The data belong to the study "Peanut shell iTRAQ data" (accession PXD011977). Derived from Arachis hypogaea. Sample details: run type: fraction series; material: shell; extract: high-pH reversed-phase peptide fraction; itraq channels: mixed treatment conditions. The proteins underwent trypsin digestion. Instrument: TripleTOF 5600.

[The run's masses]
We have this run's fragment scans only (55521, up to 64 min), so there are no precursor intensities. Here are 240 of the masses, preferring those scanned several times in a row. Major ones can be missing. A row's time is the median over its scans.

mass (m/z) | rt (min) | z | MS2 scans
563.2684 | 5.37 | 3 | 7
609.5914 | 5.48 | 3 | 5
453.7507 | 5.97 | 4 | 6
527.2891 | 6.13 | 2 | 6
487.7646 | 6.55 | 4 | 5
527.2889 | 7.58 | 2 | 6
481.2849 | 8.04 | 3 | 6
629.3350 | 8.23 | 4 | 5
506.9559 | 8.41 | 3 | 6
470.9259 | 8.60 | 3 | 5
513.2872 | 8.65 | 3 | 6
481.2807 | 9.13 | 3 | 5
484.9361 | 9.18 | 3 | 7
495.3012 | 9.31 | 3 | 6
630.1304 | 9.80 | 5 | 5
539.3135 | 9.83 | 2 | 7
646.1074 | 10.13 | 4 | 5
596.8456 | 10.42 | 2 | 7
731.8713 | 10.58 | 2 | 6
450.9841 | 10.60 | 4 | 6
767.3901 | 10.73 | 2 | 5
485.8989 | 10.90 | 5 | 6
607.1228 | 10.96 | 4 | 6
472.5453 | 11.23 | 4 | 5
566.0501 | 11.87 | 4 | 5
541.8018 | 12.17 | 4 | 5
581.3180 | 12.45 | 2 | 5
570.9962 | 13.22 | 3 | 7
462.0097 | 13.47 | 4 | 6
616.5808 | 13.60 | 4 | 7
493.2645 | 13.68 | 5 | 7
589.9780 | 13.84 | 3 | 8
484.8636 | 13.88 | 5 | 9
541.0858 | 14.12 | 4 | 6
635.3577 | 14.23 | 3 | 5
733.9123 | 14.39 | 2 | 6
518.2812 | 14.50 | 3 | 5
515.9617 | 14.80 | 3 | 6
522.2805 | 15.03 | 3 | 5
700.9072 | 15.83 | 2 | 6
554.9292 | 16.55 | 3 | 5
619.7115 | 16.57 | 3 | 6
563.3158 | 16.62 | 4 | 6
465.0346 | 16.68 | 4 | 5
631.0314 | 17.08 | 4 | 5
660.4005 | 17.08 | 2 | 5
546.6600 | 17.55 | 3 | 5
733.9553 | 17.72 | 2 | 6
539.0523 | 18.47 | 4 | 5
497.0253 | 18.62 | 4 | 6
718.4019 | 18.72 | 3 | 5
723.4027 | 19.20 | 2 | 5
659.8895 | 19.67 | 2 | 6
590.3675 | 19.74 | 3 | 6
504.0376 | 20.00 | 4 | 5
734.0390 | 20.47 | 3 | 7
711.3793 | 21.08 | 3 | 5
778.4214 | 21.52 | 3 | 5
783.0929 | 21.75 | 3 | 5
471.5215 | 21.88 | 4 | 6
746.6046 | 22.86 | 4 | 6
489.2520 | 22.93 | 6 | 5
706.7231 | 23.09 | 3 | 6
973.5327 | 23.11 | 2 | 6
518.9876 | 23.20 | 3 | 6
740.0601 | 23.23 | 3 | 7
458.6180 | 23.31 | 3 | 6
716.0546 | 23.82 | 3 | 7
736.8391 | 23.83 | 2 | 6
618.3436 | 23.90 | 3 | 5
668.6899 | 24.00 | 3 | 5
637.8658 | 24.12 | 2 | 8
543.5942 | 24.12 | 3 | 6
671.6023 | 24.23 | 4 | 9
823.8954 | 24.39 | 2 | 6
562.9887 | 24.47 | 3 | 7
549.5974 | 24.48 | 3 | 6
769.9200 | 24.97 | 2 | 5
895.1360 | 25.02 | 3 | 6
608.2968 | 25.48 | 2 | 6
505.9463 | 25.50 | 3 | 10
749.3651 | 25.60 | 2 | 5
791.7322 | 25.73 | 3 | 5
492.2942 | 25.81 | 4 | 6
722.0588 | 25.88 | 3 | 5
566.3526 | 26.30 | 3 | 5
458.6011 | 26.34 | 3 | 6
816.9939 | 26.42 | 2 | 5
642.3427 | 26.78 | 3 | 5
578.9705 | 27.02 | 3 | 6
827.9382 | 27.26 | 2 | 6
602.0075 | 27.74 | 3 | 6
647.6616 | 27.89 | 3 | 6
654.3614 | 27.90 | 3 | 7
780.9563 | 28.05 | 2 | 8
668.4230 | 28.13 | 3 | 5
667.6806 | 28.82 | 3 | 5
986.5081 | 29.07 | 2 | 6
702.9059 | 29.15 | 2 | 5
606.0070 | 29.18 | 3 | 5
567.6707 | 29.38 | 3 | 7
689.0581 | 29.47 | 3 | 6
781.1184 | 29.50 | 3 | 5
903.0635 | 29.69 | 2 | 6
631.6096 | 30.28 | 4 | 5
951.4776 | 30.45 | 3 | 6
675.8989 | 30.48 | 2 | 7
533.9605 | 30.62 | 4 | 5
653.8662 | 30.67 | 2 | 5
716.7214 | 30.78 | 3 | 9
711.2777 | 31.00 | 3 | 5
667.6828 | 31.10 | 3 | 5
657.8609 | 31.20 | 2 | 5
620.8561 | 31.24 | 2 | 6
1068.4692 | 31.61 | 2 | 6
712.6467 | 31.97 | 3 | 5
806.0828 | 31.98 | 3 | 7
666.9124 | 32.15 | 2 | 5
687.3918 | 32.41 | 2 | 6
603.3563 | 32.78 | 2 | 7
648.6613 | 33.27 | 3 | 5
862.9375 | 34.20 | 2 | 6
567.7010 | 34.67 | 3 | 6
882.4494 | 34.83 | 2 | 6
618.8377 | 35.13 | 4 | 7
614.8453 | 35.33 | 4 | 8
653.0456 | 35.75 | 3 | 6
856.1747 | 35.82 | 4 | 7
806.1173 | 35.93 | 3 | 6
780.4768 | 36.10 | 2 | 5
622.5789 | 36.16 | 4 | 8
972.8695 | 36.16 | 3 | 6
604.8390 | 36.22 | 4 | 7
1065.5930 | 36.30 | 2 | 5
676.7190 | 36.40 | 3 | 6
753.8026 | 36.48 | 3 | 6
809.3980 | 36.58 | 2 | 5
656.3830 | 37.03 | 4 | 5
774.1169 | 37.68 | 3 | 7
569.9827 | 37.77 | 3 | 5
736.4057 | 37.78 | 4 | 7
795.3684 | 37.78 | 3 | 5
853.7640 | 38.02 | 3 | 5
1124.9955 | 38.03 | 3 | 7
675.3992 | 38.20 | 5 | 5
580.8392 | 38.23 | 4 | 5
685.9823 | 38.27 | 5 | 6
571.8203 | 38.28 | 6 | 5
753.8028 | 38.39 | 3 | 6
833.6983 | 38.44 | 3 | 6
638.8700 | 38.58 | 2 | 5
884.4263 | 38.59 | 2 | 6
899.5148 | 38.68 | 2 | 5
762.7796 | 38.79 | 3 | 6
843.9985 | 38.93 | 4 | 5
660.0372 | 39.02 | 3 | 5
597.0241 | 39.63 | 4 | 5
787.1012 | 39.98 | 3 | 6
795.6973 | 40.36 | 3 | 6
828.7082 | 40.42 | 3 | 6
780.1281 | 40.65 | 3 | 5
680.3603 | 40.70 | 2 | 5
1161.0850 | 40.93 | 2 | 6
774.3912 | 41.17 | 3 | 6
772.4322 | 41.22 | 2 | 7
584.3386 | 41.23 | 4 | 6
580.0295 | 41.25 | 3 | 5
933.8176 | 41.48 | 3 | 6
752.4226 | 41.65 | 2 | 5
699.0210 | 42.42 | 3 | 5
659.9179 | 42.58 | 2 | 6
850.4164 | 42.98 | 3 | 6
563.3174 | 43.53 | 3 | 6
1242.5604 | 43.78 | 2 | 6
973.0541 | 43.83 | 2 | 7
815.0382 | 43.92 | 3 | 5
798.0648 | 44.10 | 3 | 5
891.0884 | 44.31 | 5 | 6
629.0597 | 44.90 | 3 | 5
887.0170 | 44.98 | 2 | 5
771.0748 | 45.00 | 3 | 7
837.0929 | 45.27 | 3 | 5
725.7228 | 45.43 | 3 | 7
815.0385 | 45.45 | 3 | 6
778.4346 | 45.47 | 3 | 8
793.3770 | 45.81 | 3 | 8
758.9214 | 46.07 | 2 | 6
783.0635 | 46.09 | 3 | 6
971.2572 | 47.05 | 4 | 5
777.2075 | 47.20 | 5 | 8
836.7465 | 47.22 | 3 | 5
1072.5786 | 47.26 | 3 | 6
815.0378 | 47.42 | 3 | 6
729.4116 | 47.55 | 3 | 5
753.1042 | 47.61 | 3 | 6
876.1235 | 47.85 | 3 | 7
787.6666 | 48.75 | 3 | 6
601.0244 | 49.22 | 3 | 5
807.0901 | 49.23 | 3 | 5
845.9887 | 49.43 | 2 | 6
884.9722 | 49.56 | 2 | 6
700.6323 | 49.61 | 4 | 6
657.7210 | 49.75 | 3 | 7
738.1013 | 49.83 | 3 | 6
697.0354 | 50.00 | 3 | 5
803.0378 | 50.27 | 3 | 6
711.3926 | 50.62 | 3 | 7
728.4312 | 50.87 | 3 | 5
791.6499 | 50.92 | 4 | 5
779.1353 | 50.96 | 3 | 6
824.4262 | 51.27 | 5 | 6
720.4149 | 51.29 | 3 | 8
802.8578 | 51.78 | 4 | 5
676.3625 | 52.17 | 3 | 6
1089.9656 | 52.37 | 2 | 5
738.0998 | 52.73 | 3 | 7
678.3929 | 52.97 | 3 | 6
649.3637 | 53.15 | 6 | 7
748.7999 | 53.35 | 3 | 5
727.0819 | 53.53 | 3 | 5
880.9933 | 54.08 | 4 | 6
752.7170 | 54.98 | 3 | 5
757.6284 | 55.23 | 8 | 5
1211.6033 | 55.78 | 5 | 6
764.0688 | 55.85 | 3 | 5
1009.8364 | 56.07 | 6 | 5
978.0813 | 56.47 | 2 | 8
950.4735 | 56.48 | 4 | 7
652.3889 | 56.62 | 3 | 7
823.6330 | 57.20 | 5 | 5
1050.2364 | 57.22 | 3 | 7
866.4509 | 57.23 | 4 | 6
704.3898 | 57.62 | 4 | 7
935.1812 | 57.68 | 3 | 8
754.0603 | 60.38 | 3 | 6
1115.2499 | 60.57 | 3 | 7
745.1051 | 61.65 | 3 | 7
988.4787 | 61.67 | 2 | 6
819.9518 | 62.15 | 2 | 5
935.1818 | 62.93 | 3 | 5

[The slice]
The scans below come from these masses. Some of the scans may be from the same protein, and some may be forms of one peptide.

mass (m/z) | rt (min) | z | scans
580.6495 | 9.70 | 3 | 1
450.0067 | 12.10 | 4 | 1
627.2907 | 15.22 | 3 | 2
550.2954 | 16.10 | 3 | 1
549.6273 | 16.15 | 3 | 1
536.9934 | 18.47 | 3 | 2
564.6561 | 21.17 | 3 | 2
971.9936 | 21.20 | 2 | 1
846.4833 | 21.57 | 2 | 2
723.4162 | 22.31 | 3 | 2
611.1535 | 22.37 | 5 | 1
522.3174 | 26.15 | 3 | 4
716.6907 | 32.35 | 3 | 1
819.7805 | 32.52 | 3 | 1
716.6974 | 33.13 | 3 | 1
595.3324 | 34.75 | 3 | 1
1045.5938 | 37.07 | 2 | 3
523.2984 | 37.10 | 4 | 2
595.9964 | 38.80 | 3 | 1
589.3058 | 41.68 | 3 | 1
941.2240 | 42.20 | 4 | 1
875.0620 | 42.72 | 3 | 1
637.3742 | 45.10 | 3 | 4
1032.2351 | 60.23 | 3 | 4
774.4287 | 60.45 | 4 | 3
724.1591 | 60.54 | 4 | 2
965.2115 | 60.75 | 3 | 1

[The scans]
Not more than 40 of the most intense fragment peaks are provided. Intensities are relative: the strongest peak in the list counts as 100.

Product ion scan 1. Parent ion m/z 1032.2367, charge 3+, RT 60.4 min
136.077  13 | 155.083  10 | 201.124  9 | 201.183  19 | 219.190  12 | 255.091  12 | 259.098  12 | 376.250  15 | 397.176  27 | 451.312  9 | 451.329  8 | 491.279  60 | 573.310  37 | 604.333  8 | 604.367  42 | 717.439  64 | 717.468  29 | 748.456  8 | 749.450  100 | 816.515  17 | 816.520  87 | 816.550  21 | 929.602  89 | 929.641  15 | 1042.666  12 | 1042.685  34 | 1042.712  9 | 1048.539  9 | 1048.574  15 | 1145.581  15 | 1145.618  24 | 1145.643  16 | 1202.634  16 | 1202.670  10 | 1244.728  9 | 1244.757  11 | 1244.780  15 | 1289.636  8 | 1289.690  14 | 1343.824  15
Peak labels: y1 at 451.312; y4 at 749.450; y7 at 1048.574; y8 at 1145.618; y8^2 at 573.310; y9 at 1202.634; b1 at 376.250; b2 at 491.279; b3 at 604.367; b4 at 717.439; b5 at 816.515; b6 at 929.602; b7 at 1042.685; b9 at 1244.728; b10 at 1343.824; GP internal at 155.083; LS internal at 201.124; PPSD internal at 397.176; imm. Y at 136.077
Call: [iTRAQ8plex]-ADLLVLLSDVEGLYSGPPSDPNSK[iTRAQ8plex]
Confidence: confident
From: Delta-1-pyrroline-5-carboxylate synthase (Ahy_B04g072623, A0A444ZNE3)

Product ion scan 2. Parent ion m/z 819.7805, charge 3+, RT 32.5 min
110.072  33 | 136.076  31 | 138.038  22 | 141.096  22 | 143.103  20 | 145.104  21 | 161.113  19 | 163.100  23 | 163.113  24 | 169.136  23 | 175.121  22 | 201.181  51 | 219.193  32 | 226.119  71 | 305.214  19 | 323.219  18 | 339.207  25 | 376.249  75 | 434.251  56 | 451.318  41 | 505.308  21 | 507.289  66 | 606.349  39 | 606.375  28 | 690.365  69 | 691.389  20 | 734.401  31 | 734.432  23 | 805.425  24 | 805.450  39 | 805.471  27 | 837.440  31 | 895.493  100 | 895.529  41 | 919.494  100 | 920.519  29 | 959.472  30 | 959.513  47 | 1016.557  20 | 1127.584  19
Peak labels: y1 at 175.121; y8 at 959.513; b1 at 376.249; b2 at 507.289; b3 at 606.349; b4 at 734.432; b5 at 805.450; b6 at 919.494; b7 at 1016.557; y8-64 at 895.493; b8-17 at 1127.584; intact tag at 305.214
Call: [iTRAQ8plex]-AMVQANPQILQPM[Oxidation]LQELGR
Confidence: confident
From: DNA repair protein RAD23 (Ahy_A04g017094, A0A445D9W3)

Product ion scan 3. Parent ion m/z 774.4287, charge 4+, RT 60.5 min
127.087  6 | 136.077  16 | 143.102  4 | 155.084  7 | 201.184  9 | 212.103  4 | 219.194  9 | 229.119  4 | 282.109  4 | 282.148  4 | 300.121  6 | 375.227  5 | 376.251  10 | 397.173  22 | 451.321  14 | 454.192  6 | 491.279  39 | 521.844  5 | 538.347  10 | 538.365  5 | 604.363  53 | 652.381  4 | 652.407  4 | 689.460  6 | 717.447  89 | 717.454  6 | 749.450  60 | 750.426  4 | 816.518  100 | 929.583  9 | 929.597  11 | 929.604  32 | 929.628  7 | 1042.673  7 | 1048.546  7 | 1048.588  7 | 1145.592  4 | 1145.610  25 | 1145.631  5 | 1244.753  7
The same neutral mass as scan 1, at another charge and at about the same time. The peaks in common include that scan's b4, b5, b6, b7, b9, y1, y4 and y8.
Peak labels: y1 at 451.321; y2 at 538.347; y4 at 749.450; y4^2 at 375.227; y7 at 1048.546; y8 at 1145.610; b1 at 376.251; b2 at 491.279; b3 at 604.363; b4 at 717.447; b5 at 816.518; b6 at 929.597; b7 at 1042.673; b9 at 1244.753; PN internal at 212.103; DL internal at 229.119; PSD-18 internal at 282.109; PPS internal at 282.148; PSD internal at 300.121; PPSD internal at 397.173; imm. Y at 136.077
Call: [iTRAQ8plex]-ADLLVLLSDVEGLYSGPPSDPNSK[iTRAQ8plex]
Confidence: confident
From: Delta-1-pyrroline-5-carboxylate synthase (Ahy_B04g072623, A0A444ZNE3)

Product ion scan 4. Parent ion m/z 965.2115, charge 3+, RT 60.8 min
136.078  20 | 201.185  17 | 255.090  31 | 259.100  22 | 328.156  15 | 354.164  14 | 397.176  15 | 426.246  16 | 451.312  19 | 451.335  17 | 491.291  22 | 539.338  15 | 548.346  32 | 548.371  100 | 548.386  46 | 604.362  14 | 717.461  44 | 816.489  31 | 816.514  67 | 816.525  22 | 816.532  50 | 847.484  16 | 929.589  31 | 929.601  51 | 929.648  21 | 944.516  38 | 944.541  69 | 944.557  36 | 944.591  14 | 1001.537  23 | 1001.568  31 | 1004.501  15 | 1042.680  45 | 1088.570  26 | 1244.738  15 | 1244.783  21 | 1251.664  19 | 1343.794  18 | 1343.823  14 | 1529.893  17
Peak labels: y1 at 451.312; y2 at 548.371; y5 at 847.484; y6 at 944.541; y7 at 1001.568; y8 at 1088.570; y9 at 1251.664; b3 at 604.362; b5 at 816.514; b6 at 929.601; b7 at 1042.680; b9 at 1244.738; b10 at 1343.823; b12 at 1529.893; imm. Y at 136.078
Call: [iTRAQ8plex]-ADLLVLLSDVEGLYSGPPSDPK[iTRAQ8plex]
Confidence: confident
From: a variant or close relative of Delta-1-pyrroline-5-carboxylate synthase (Ahy_B04g072623, A0A444ZNE3)

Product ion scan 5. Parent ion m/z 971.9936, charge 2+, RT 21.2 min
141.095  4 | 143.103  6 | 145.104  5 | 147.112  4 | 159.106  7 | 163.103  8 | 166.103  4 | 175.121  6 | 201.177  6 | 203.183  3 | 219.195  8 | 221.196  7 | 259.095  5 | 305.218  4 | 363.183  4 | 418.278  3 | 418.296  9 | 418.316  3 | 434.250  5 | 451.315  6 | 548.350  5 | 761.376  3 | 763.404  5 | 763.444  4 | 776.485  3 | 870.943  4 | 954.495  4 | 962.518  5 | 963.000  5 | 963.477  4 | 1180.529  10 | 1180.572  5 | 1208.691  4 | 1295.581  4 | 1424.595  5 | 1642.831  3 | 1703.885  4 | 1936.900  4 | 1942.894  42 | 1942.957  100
Peak labels: y1 at 175.121; y3 at 363.183; y11 at 1180.529; y12 at 1295.581; y13 at 1424.595; b1 at 418.296; b4 at 763.404; b6 at 962.518; p-17^2 at 963.477; p at 1942.957
Call: [iTRAQ8plex]-LTEDAQGFTSPEGMR
Confidence: fairly confident
From: Protein ROOT HAIR DEFECTIVE 3 homolog (Ahy_A04g020298, A0A445DHD2)

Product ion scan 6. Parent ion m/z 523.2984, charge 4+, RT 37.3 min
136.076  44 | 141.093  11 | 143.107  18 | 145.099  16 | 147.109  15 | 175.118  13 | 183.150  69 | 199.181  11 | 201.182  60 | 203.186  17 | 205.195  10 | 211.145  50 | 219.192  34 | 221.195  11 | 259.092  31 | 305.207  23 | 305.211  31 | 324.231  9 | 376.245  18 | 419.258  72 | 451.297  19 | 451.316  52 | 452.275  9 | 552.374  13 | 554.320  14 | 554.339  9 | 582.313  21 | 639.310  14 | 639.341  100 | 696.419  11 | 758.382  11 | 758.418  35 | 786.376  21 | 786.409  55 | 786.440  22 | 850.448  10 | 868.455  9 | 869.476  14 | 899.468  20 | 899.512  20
Peak labels: y1 at 451.316; y2 at 552.374; y4 at 696.419; y6 at 868.455; b1 at 419.258; b2 at 582.313; b3 at 639.341; b4 at 786.409; y6-18 at 850.448; a2 at 554.320; a4 at 758.418; imm. Y at 136.076; intact tag at 305.211
Call: [iTRAQ8plex]-NYGFLPLIGDGSTK[iTRAQ8plex]
Confidence: confident
From: NAD-dependent epimerase/dehydratase domain-containing protein (Ahy_B02g058827, A0A445AFH3)

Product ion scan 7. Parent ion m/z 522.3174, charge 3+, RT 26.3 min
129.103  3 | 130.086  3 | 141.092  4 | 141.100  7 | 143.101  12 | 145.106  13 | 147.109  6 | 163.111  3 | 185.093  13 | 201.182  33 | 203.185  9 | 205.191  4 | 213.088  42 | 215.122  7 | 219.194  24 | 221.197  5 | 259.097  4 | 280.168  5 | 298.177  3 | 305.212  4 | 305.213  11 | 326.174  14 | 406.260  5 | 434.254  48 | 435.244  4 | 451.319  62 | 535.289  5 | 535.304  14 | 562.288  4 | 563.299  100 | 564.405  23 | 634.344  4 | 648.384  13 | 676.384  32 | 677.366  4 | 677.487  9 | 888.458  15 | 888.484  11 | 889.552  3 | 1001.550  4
Peak labels: y1 at 451.319; y2 at 564.405; y3 at 677.487; y5 at 889.552; b1 at 434.254; b2 at 563.299; b3 at 676.384; b5 at 888.458; b6 at 1001.550; a1 at 406.260; a2 at 535.304; a3 at 648.384; PD-28 internal at 185.093; PD internal at 213.088; IPD internal at 326.174; intact tag at 305.213
Call: [iTRAQ8plex]-EEIPDLLK[iTRAQ8plex]
Confidence: confident
From: Delta-1-pyrroline-5-carboxylate synthase (Ahy_B04g072623, A0A444ZNE3)

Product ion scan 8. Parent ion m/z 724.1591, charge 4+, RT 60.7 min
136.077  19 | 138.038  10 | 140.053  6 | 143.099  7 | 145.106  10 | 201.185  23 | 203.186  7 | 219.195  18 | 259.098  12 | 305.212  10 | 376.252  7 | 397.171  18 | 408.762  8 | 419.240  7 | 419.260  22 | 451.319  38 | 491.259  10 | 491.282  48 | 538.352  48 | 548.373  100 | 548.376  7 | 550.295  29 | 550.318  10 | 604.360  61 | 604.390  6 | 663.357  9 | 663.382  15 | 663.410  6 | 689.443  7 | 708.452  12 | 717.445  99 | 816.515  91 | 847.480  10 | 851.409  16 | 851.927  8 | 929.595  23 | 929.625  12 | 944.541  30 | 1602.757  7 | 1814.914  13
The same neutral mass as scan 4, at another charge and at about the same time. Recurring here: scan 4's b3, b5, b6, y1, y2, y5 and y6.
Peak labels: y1 at 451.319; y2 at 548.373; y3 at 663.410; y5 at 847.480; y6 at 944.541; b1 at 376.252; b2 at 491.282; b3 at 604.360; b4 at 717.445; b5 at 816.515; b6 at 929.595; PPSD internal at 397.171; imm. Y at 136.077; intact tag at 305.212
Call: [iTRAQ8plex]-ADLLVLLSDVEGLYSGPPSDPK[iTRAQ8plex]
Confidence: confident
From: a variant or close relative of Delta-1-pyrroline-5-carboxylate synthase (Ahy_B04g072623, A0A444ZNE3)

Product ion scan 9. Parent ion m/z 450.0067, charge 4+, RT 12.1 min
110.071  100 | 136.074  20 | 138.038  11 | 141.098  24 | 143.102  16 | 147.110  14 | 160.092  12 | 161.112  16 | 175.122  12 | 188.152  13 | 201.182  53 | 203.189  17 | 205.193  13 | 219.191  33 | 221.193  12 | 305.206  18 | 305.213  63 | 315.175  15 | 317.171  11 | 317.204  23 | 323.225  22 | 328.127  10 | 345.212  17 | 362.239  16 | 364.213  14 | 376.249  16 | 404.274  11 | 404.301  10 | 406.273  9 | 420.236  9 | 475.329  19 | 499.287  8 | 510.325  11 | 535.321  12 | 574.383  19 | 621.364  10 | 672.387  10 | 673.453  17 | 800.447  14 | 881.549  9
Peak labels: y5^2 at 499.287; b1 at 404.274; b2 at 535.321; b3 at 672.387; b4 at 800.447; imm. H at 110.071; imm. Y at 136.074; intact tag at 305.213
Call: [iTRAQ8plex]-VMHQFYHVK[iTRAQ8plex]
Confidence: fairly confident
From: Uncharacterized protein (Ahy_B09g098720, A0A444XRW2)

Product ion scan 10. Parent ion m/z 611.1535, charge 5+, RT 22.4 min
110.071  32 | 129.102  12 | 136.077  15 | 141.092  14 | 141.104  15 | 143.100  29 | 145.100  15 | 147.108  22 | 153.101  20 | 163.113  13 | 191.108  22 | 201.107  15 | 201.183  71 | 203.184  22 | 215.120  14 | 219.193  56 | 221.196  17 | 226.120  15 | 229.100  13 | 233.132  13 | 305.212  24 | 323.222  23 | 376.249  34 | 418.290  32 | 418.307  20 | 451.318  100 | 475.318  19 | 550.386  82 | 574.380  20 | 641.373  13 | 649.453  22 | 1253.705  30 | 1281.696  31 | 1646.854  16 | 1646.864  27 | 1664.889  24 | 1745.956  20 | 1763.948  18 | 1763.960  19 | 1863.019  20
Peak labels: nothing assigned
Call: unidentified

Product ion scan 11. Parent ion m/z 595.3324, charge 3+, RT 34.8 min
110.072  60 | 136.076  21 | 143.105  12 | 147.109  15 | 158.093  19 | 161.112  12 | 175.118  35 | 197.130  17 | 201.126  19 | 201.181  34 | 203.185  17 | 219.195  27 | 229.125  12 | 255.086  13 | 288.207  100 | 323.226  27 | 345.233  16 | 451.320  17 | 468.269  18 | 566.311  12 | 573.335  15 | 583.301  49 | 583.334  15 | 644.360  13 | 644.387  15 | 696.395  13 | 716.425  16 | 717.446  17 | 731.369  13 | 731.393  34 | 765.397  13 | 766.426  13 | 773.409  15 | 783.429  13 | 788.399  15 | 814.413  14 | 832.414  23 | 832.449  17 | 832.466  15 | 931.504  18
Peak labels: y1 at 175.118; y2 at 288.207; y6 at 716.425; b4 at 731.393; b5 at 832.449; b6 at 931.504; y1-17 at 158.093; y8-17^2 at 468.269; b5-18 at 814.413; imm. H at 110.072
Call: [iTRAQ8plex]-Q[Ammonia-loss]LSDTVHSLLDLR
Confidence: tentative
From: Delta-1-pyrroline-5-carboxylate synthase (Ahy_B04g072623, A0A444ZNE3), if the peptide is right

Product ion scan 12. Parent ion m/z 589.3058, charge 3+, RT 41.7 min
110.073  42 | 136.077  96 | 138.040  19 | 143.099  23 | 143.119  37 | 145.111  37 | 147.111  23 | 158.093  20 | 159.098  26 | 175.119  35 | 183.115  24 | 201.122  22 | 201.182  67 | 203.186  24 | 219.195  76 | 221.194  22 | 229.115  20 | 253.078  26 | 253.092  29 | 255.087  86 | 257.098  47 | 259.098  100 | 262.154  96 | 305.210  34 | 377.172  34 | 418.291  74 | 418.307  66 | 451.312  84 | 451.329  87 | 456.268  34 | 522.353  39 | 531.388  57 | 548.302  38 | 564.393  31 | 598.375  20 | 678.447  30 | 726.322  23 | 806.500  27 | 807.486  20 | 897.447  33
Peak labels: y1 at 175.119; y2 at 262.154; y3 at 377.172; b1 at 418.291; b2 at 531.388; b3 at 678.447; b4 at 806.500; y1-17 at 158.093; imm. Y at 136.077; intact tag at 305.210
Call: [iTRAQ8plex]-LIFQYASFN[Deamidated]N[Deamidated]SR
Confidence: leaning
Runners-up: [iTRAQ8plex]-LIFQ[Deamidated]YASFNN[Deamidated]SR (doubtful)
From: Photosystem II protein D1 (psbA, A0A191UJ53)

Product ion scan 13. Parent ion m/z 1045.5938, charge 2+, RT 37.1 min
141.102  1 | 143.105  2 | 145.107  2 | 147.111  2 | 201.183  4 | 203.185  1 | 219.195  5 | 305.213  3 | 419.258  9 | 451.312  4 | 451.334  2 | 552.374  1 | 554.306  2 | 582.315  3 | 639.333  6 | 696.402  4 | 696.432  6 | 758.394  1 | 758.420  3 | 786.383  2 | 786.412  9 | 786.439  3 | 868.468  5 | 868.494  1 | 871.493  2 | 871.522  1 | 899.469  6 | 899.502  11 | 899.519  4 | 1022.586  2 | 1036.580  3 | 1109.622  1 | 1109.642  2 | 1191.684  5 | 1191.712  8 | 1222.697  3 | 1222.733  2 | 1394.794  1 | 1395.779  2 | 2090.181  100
The same neutral mass as scan 6, in a different charge state and at about the same time. Recurring here: that scan's b1, b2, b3, b4, y1, y2, y4 and y6.
Peak labels: y1 at 451.312; y2 at 552.374; y4 at 696.432; y6 at 868.468; y9 at 1191.684; b1 at 419.258; b2 at 582.315; b3 at 639.333; b4 at 786.412; b5 at 899.502; b7 at 1109.622; b8 at 1222.697; a5 at 871.493; p-18^2 at 1036.580; p at 2090.181; intact tag at 305.213
Call: [iTRAQ8plex]-NYGFLPLIGDGSTK[iTRAQ8plex]
Confidence: confident
From: NAD-dependent epimerase/dehydratase domain-containing protein (Ahy_B02g058827, A0A445AFH3)

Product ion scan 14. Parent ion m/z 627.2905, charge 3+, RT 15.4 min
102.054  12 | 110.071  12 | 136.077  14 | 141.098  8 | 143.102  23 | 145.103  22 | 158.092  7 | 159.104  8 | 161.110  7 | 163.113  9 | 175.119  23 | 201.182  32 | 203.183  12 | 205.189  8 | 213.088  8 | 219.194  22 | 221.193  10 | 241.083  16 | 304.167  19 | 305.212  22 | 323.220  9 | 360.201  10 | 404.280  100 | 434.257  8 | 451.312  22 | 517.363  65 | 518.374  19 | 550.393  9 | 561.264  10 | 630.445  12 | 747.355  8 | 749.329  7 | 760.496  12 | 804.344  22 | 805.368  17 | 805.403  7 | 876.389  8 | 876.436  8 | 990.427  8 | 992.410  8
Peak labels: nothing assigned
Call: none found

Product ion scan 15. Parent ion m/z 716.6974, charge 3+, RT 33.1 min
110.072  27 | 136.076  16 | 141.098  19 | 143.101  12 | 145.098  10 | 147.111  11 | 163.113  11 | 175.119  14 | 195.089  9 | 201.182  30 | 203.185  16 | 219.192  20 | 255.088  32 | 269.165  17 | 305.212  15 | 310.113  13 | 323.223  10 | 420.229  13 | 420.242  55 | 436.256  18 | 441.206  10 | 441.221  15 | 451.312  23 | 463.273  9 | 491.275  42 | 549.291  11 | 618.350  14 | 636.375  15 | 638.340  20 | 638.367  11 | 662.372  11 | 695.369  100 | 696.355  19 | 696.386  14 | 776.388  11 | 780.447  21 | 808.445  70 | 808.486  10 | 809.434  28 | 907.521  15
Peak labels: y2 at 269.165; y4 at 441.206; b1 at 420.242; b2 at 491.275; b3 at 638.340; b4 at 695.369; b5 at 808.445; b6 at 907.521; a2 at 463.273; GH internal at 195.089; DGH internal at 310.113; imm. H at 110.072; intact tag at 305.212
Call: [iTRAQ8plex]-DAFGLVSNGANQDIDGHL as its M+1 isotope
Confidence: leaning
Runners-up: [iTRAQ8plex]-DAFGLVSN[Deamidated]GANQDIDGHL (doubtful)
From: non-specific serine/threonine protein kinase (Ahy_A03g012312, A0A445DT14)

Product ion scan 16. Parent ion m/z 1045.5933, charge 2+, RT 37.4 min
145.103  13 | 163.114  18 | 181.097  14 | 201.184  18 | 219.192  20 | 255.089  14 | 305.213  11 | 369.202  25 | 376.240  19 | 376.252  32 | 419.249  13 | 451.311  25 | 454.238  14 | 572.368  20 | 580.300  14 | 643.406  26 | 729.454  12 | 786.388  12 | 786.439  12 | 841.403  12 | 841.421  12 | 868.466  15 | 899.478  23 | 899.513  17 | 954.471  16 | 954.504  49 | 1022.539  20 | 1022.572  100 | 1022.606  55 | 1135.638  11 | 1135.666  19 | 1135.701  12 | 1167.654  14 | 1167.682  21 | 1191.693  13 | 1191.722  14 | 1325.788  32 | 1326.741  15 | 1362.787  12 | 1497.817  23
Peak labels: y1 at 451.311; b1 at 419.249; b4 at 786.388; b5 at 899.478
Call: [iTRAQ8plex]-NYGFLPLIGDGSTK[iTRAQ8plex]
Confidence: fairly confident
From: NAD-dependent epimerase/dehydratase domain-containing protein (Ahy_B02g058827, A0A445AFH3)

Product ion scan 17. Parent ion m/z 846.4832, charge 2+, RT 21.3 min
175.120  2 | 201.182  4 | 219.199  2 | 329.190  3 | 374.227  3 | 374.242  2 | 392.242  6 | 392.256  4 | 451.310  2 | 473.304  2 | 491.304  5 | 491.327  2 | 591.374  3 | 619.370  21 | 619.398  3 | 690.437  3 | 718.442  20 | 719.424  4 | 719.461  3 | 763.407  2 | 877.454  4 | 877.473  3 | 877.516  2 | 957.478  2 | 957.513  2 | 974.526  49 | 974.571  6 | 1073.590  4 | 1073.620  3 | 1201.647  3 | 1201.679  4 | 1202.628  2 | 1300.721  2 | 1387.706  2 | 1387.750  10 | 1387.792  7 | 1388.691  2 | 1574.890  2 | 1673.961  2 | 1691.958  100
Peak labels: y1 at 175.120; y3 at 329.190; y8 at 877.473; y9 at 974.526; y10 at 1073.590; y11 at 1201.647; y12 at 1300.721; b1 at 392.242; b2 at 491.304; b3 at 619.370; b4 at 718.442; y9-17 at 957.478; b2-18 at 473.304; a3 at 591.374; p at 1691.958
Call: [iTRAQ8plex]-SVQVPPPPAWPGR
Confidence: confident
From: 1-deoxy-D-xylulose-5-phosphate reductoisomerase (Ahy_A01g001970, A0A445EQ23)

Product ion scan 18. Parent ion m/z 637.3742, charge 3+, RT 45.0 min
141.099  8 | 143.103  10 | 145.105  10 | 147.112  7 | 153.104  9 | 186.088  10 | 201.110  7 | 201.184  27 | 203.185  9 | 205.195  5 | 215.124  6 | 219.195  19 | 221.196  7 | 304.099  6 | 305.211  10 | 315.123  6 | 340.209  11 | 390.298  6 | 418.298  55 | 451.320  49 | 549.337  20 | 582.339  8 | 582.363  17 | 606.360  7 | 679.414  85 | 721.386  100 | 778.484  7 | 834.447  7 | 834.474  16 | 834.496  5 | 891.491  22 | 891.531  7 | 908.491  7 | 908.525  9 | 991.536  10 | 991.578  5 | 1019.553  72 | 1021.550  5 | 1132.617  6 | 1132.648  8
Peak labels: y1 at 451.320; y2 at 582.363; y3 at 679.414; y3^2 at 340.209; y4 at 778.484; b1 at 418.298; b2 at 549.337; b3 at 606.360; b4 at 721.386; b5 at 834.474; b6 at 891.491; b7 at 1019.553; b8 at 1132.648; a1 at 390.298; GQ internal at 186.088; MGD internal at 304.099; intact tag at 305.211
Call: [iTRAQ8plex]-LMGDLGQIVPMK[iTRAQ8plex]
Confidence: confident
From: NAD-dependent epimerase/dehydratase domain-containing protein (Ahy_B02g058827, A0A445AFH3)

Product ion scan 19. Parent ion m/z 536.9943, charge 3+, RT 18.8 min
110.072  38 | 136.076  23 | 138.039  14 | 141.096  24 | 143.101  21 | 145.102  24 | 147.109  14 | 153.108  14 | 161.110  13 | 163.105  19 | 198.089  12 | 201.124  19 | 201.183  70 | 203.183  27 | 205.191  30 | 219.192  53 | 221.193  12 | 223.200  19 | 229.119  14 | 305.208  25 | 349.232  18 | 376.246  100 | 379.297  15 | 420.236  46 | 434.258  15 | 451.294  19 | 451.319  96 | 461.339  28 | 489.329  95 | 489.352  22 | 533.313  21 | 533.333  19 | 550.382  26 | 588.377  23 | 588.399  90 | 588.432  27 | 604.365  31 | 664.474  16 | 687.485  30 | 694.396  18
Peak labels: y1 at 451.319; y3 at 694.396; b1 at 376.246; b2 at 489.329; b3 at 588.399; a2 at 461.339; intact tag at 305.208
Call: [iTRAQ8plex]-ALVVVENEK[iTRAQ8plex]
Confidence: fairly confident
From: Remorin C-terminal domain-containing protein (Ahy_B02g057245, A0A445ABP2)

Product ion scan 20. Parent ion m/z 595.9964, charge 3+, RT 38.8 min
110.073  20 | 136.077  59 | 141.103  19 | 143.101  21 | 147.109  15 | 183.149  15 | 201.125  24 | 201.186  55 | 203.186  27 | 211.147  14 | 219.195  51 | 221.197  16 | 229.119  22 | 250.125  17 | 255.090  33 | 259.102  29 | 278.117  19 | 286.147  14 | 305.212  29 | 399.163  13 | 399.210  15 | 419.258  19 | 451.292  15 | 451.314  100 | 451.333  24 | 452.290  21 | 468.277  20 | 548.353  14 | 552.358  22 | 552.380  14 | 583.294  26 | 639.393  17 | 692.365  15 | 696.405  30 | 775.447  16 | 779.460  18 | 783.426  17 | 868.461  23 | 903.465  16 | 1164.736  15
Peak labels: y1 at 451.314; y2 at 552.358; y3 at 639.393; y6 at 868.461; imm. Y at 136.077; intact tag at 305.212
Call: NYGFLPLIGDGSTK[iTRAQ8plex]
Confidence: fairly confident
From: NAD-dependent epimerase/dehydratase domain-containing protein (Ahy_B02g058827, A0A445AFH3)

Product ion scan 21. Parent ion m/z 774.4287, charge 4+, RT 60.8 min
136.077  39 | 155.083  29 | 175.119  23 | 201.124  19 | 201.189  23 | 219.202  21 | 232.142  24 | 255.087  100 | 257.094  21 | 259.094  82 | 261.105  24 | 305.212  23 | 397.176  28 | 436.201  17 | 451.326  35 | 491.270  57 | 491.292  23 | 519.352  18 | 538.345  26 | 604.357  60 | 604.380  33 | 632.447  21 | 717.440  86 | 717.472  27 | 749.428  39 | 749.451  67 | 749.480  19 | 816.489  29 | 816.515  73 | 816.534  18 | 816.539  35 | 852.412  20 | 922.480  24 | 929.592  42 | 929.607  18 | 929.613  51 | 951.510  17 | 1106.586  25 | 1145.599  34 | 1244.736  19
Same precursor as scan 3 and at about the same time. Shared peaks include scan 3's b4, b5, b6, b9, y1, y2, y4 and y8.
Peak labels: y1 at 451.326; y2 at 538.345; y4 at 749.451; y6 at 951.510; y8 at 1145.599; b2 at 491.270; b3 at 604.357; b4 at 717.440; b5 at 816.515; b6 at 929.592; b9 at 1244.736; imm. Y at 136.077; intact tag at 305.212
Call: [iTRAQ8plex]-ADLLVLLSDVEGLYSGPPSDPNSK[iTRAQ8plex]
Confidence: fairly confident
From: Delta-1-pyrroline-5-carboxylate synthase (Ahy_B04g072623, A0A444ZNE3)

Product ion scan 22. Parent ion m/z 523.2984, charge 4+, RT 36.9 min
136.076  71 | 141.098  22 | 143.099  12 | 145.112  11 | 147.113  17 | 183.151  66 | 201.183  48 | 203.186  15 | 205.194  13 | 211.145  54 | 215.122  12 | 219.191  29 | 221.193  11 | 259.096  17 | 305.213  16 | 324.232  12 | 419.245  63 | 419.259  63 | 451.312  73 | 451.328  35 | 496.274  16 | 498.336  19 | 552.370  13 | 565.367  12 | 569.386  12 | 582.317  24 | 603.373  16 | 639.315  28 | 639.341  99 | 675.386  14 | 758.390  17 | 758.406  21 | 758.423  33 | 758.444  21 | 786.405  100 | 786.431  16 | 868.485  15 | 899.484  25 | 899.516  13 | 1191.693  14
The same precursor as scan 6 and at about the same time. The peaks in common include scan 6's b1, b2, b3, b4, y1 and y2.
Peak labels: y1 at 451.312; y2 at 552.370; y6 at 868.485; y9 at 1191.693; b1 at 419.259; b2 at 582.317; b3 at 639.341; b4 at 786.405; b5 at 899.484; LP-28 internal at 183.151; LP internal at 211.145; PLIGD internal at 496.274; imm. Y at 136.076; intact tag at 305.213
Call: [iTRAQ8plex]-NYGFLPLIGDGSTK[iTRAQ8plex]
Confidence: confident
From: NAD-dependent epimerase/dehydratase domain-containing protein (Ahy_B02g058827, A0A445AFH3)

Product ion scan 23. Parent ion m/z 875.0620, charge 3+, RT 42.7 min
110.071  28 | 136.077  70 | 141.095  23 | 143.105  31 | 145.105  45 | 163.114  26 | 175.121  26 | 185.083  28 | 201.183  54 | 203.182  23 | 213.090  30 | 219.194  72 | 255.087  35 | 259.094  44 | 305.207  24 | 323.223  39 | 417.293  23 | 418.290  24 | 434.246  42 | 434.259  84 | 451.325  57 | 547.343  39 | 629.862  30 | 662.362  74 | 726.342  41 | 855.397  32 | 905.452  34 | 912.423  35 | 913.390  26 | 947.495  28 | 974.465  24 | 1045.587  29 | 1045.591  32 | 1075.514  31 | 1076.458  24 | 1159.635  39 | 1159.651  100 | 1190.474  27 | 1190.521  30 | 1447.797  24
Peak labels: y1 at 175.121; y6 at 726.342; y7 at 855.397; y8 at 912.423; y10 at 1190.474; b1 at 434.259; b2 at 547.343; b3 at 662.362; b5 at 905.452; imm. Y at 136.077
Call: [iTRAQ8plex]-EIDQDNDGQIDYGEFAAMMR as its M+1 isotope
Confidence: tentative
Runners-up: [iTRAQ8plex]-EIDQDN[Deamidated]DGQIDYGEFAAMMR (doubtful); [iTRAQ8plex]-EIDQDNDGQ[Deamidated]IDYGEFAAMMR (doubtful)
From: non-specific serine/threonine protein kinase (Ahy_A03g012312, A0A445DT14)

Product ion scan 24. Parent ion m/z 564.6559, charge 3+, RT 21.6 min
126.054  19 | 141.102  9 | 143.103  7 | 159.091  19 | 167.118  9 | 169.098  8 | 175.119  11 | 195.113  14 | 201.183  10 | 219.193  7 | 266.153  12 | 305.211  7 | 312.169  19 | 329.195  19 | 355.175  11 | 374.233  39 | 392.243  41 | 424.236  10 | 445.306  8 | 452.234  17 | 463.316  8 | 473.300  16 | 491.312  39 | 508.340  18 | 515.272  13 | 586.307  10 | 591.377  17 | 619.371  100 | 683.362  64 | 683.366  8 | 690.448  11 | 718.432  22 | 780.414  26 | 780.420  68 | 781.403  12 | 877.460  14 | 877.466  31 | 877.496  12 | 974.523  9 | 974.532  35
The same neutral mass as scan 17, in a different charge state and at about the same time. The peaks in common include scan 17's b1, b2, b3, b4, y1, y3, y8 and y9.
Peak labels: y1 at 175.119; y3 at 329.195; y4 at 515.272; y5 at 586.307; y6 at 683.362; y7 at 780.414; y8 at 877.466; y9 at 974.523; b1 at 392.243; b2 at 491.312; b3 at 619.371; b4 at 718.432; y3-17 at 312.169; b2-18 at 473.300; a2 at 463.316; a3 at 591.377; a4 at 690.448; PA-28 internal at 141.102; PP-28 internal at 167.118; PA internal at 169.098; PP internal at 195.113; PAW internal at 355.175; imm. W at 159.091; intact tag at 305.211
Call: [iTRAQ8plex]-SVQVPPPPAWPGR
Confidence: confident
From: 1-deoxy-D-xylulose-5-phosphate reductoisomerase (Ahy_A01g001970, A0A445EQ23)

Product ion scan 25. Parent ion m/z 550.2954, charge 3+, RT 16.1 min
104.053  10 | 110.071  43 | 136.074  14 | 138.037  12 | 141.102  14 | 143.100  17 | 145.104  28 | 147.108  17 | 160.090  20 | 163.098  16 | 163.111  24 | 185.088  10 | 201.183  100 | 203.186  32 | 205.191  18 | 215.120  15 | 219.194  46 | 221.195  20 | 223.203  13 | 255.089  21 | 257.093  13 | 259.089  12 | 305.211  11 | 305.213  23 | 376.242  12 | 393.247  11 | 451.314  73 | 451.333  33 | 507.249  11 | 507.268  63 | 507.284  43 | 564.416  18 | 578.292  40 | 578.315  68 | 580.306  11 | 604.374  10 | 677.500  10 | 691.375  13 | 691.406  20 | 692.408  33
Peak labels: y1 at 451.314; b2 at 507.268; b3 at 578.315; b4 at 691.406; y3-18 at 692.408; imm. M at 104.053; intact tag at 305.213
Call: [iTRAQ8plex]-SDALMDQMK[iTRAQ8plex] as its M+2 isotope
Confidence: fairly confident
From: SCP2 domain-containing protein (Ahy_B06g086022, A0A444YWH7)

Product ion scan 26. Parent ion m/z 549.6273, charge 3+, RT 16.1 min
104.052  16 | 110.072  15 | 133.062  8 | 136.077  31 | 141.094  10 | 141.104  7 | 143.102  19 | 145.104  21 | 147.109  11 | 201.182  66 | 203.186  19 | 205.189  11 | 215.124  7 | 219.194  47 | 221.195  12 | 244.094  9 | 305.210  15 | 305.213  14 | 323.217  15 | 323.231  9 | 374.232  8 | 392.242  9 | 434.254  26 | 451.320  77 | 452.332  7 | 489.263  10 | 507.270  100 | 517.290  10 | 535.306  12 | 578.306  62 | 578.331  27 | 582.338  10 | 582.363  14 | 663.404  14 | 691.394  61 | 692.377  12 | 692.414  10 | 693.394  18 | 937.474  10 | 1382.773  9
Peak labels: y1 at 451.320; y2 at 582.363; b1 at 392.242; b2 at 507.270; b3 at 578.306; b4 at 691.394; b6 at 937.474; y3-17 at 693.394; b2-18 at 489.263; DQ internal at 244.094; imm. M at 104.052; intact tag at 305.213
Call: [iTRAQ8plex]-SDALMDQMK[iTRAQ8plex]
Confidence: confident
From: SCP2 domain-containing protein (Ahy_B06g086022, A0A444YWH7)

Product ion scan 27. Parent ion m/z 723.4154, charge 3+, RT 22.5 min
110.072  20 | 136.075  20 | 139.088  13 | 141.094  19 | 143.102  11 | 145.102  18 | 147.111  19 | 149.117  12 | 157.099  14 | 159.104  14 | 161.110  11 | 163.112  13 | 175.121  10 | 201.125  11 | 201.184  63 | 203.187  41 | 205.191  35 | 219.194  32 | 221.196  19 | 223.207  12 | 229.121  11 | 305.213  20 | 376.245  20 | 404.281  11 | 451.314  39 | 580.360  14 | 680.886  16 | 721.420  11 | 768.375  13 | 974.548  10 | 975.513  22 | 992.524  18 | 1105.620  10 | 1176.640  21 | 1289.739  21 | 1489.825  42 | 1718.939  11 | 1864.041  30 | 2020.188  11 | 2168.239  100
Peak labels: y1 at 451.314; y2 at 580.360; b6 at 992.524; b7 at 1105.620; b8 at 1176.640; b9 at 1289.739; b10^2 at 680.886; b11 at 1489.825; b6-17 at 975.513; p at 2168.239; intact tag at 305.213
Call: [iTRAQ8plex]-TSLDRDIALAEVEK[iTRAQ8plex]
Confidence: confident
From: Remorin C-terminal domain-containing protein (Ahy_B02g057245, A0A445ABP2)

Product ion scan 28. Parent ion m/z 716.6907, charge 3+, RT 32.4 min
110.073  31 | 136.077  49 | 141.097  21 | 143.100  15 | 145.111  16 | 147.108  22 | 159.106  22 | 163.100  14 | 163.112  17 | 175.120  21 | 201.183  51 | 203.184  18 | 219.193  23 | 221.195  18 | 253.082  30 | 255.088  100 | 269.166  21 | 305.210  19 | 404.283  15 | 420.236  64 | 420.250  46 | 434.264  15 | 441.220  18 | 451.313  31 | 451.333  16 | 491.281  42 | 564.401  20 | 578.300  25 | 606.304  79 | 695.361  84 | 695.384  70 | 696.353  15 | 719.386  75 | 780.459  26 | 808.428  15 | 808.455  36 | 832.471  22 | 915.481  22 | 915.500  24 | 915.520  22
Peak labels: y2 at 269.166; b1 at 420.236; b2 at 491.281; b4 at 695.361; b5 at 808.455; a5 at 780.459; imm. H at 110.073
Call: [iTRAQ8plex]-DAFGLVSN[Deamidated]GANQDIDGHL
Confidence: tentative
Runners-up: [iTRAQ8plex]-DAFGLVSNGAN[Deamidated]QDIDGHL (doubtful)
From: non-specific serine/threonine protein kinase (Ahy_A03g012312, A0A445DT14), if the peptide is right

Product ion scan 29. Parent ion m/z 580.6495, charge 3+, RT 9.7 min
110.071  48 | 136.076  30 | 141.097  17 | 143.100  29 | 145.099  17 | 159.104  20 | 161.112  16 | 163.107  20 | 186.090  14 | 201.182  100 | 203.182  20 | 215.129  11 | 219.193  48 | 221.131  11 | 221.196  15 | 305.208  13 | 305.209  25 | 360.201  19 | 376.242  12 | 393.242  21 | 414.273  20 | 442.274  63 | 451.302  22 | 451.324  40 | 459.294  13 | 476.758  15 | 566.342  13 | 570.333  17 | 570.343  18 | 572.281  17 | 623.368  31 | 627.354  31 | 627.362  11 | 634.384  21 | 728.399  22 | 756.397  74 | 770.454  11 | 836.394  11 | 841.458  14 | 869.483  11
Peak labels: y1 at 451.324; y2 at 566.342; y3 at 623.368; b1 at 442.274; b2 at 570.333; b3 at 627.354; b4 at 756.397; b5 at 869.483; a4 at 728.399; imm. H at 110.071
Call: [iTRAQ8plex]-HQGEITFGDK[iTRAQ8plex]
Confidence: fairly confident
From: a variant or close relative of Delta-1-pyrroline-5-carboxylate synthase (Ahy_B04g072623, A0A444ZNE3)

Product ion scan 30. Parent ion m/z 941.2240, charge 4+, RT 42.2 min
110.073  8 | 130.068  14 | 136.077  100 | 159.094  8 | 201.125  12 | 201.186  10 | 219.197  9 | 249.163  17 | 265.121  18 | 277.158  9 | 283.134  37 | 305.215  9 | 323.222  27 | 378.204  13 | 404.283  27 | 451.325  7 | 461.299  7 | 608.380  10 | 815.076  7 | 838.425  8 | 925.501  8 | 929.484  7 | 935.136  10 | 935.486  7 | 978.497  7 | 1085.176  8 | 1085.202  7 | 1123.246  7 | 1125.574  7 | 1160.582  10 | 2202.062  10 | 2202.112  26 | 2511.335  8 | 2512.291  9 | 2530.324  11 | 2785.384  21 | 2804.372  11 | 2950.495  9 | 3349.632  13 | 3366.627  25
Peak labels: nothing assigned
Call: no peptide assigned

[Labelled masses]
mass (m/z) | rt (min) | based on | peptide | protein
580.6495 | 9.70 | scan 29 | [iTRAQ8plex]-HQGEITFGDK[iTRAQ8plex] | a variant or close relative of Delta-1-pyrroline-5-carboxylate synthase (A0A444ZNE3)
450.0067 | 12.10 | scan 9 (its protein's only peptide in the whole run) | [iTRAQ8plex]-VMHQFYHVK[iTRAQ8plex] | Uncharacterized protein (A0A444XRW2) (rests on one peptide)
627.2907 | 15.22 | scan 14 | unassigned | -
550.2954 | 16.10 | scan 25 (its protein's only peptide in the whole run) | [iTRAQ8plex]-SDALMDQMK[iTRAQ8plex] as its M+2 isotope | SCP2 domain-containing protein (A0A444YWH7) (rests on one peptide)
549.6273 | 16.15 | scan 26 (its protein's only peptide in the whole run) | [iTRAQ8plex]-SDALMDQMK[iTRAQ8plex] | SCP2 domain-containing protein (A0A444YWH7) (rests on one peptide)
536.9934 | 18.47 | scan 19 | [iTRAQ8plex]-ALVVVENEK[iTRAQ8plex] | Remorin C-terminal domain-containing protein (A0A445ABP2)
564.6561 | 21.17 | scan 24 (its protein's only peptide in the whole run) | [iTRAQ8plex]-SVQVPPPPAWPGR | 1-deoxy-D-xylulose-5-phosphate reductoisomerase (A0A445EQ23) (rests on one peptide)
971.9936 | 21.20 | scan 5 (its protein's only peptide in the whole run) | [iTRAQ8plex]-LTEDAQGFTSPEGMR | Protein ROOT HAIR DEFECTIVE 3 homolog (A0A445DHD2) (rests on one peptide)
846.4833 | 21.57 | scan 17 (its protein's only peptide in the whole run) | [iTRAQ8plex]-SVQVPPPPAWPGR | 1-deoxy-D-xylulose-5-phosphate reductoisomerase (A0A445EQ23) (rests on one peptide)
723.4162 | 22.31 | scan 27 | [iTRAQ8plex]-TSLDRDIALAEVEK[iTRAQ8plex] | Remorin C-terminal domain-containing protein (A0A445ABP2)
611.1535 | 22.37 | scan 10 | unassigned | -
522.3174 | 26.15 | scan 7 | [iTRAQ8plex]-EEIPDLLK[iTRAQ8plex] | Delta-1-pyrroline-5-carboxylate synthase (A0A444ZNE3)
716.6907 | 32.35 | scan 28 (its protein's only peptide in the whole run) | [iTRAQ8plex]-DAFGLVSN[Deamidated]GANQDIDGHL (only a guess) | non-specific serine/threonine protein kinase (A0A445DT14), if the peptide is right (rests on one peptide)
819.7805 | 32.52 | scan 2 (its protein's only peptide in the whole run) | [iTRAQ8plex]-AMVQANPQILQPM[Oxidation]LQELGR | DNA repair protein RAD23 (A0A445D9W3) (rests on one peptide)
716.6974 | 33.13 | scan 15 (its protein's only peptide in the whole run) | [iTRAQ8plex]-DAFGLVSNGANQDIDGHL as its M+1 isotope (uncertain) | non-specific serine/threonine protein kinase (A0A445DT14) (rests on one peptide)
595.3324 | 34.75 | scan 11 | [iTRAQ8plex]-Q[Ammonia-loss]LSDTVHSLLDLR (only a guess) | Delta-1-pyrroline-5-carboxylate synthase (A0A444ZNE3), if the peptide is right
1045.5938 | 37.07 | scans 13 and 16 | [iTRAQ8plex]-NYGFLPLIGDGSTK[iTRAQ8plex] | NAD-dependent epimerase/dehydratase domain-containing protein (A0A445AFH3)
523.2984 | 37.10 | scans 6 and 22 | [iTRAQ8plex]-NYGFLPLIGDGSTK[iTRAQ8plex] | NAD-dependent epimerase/dehydratase domain-containing protein (A0A445AFH3)
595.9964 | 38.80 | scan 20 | NYGFLPLIGDGSTK[iTRAQ8plex] | NAD-dependent epimerase/dehydratase domain-containing protein (A0A445AFH3)
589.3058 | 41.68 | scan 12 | [iTRAQ8plex]-LIFQYASFN[Deamidated]N[Deamidated]SR (site uncertain) | psbA
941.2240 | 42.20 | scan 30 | unassigned | -
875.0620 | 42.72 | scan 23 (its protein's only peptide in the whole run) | [iTRAQ8plex]-EIDQDNDGQIDYGEFAAMMR as its M+1 isotope (modification uncertain) | non-specific serine/threonine protein kinase (A0A445DT14) (rests on one peptide)
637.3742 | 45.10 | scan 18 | [iTRAQ8plex]-LMGDLGQIVPMK[iTRAQ8plex] | NAD-dependent epimerase/dehydratase domain-containing protein (A0A445AFH3)
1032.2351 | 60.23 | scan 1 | [iTRAQ8plex]-ADLLVLLSDVEGLYSGPPSDPNSK[iTRAQ8plex] | Delta-1-pyrroline-5-carboxylate synthase (A0A444ZNE3)
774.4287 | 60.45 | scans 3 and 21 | [iTRAQ8plex]-ADLLVLLSDVEGLYSGPPSDPNSK[iTRAQ8plex] | Delta-1-pyrroline-5-carboxylate synthase (A0A444ZNE3)
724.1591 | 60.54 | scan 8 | [iTRAQ8plex]-ADLLVLLSDVEGLYSGPPSDPK[iTRAQ8plex] | a variant or close relative of Delta-1-pyrroline-5-carboxylate synthase (A0A444ZNE3)
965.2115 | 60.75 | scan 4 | [iTRAQ8plex]-ADLLVLLSDVEGLYSGPPSDPK[iTRAQ8plex] | a variant or close relative of Delta-1-pyrroline-5-carboxylate synthase (A0A444ZNE3)

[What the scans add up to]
- Scans 1, 3, 4, 7, 8, 21 and 29: 4 peptides of Delta-1-pyrroline-5-carboxylate synthase (Ahy_B04g072623, A0A444ZNE3) or of its close relatives. Scan 11 may belong here too.
- Scans 6, 13, 16, 18, 20 and 22: 2 peptides of NAD-dependent epimerase/dehydratase domain-containing protein (Ahy_B02g058827, A0A445AFH3). These scans cover residues 106-117 and 234-247 of its 397 residues.
- Scans 15 and 23: 2 peptides of non-specific serine/threonine protein kinase (Ahy_A03g012312, A0A445DT14). These scans cover residues 446-465 and 484-501 of its 501 residues. Scan 28 may belong here too.
- Scans 19 and 27: 2 peptides of Remorin C-terminal domain-containing protein (Ahy_B02g057245, A0A445ABP2). These scans cover residues 50-58 and 67-80 of its 192 residues.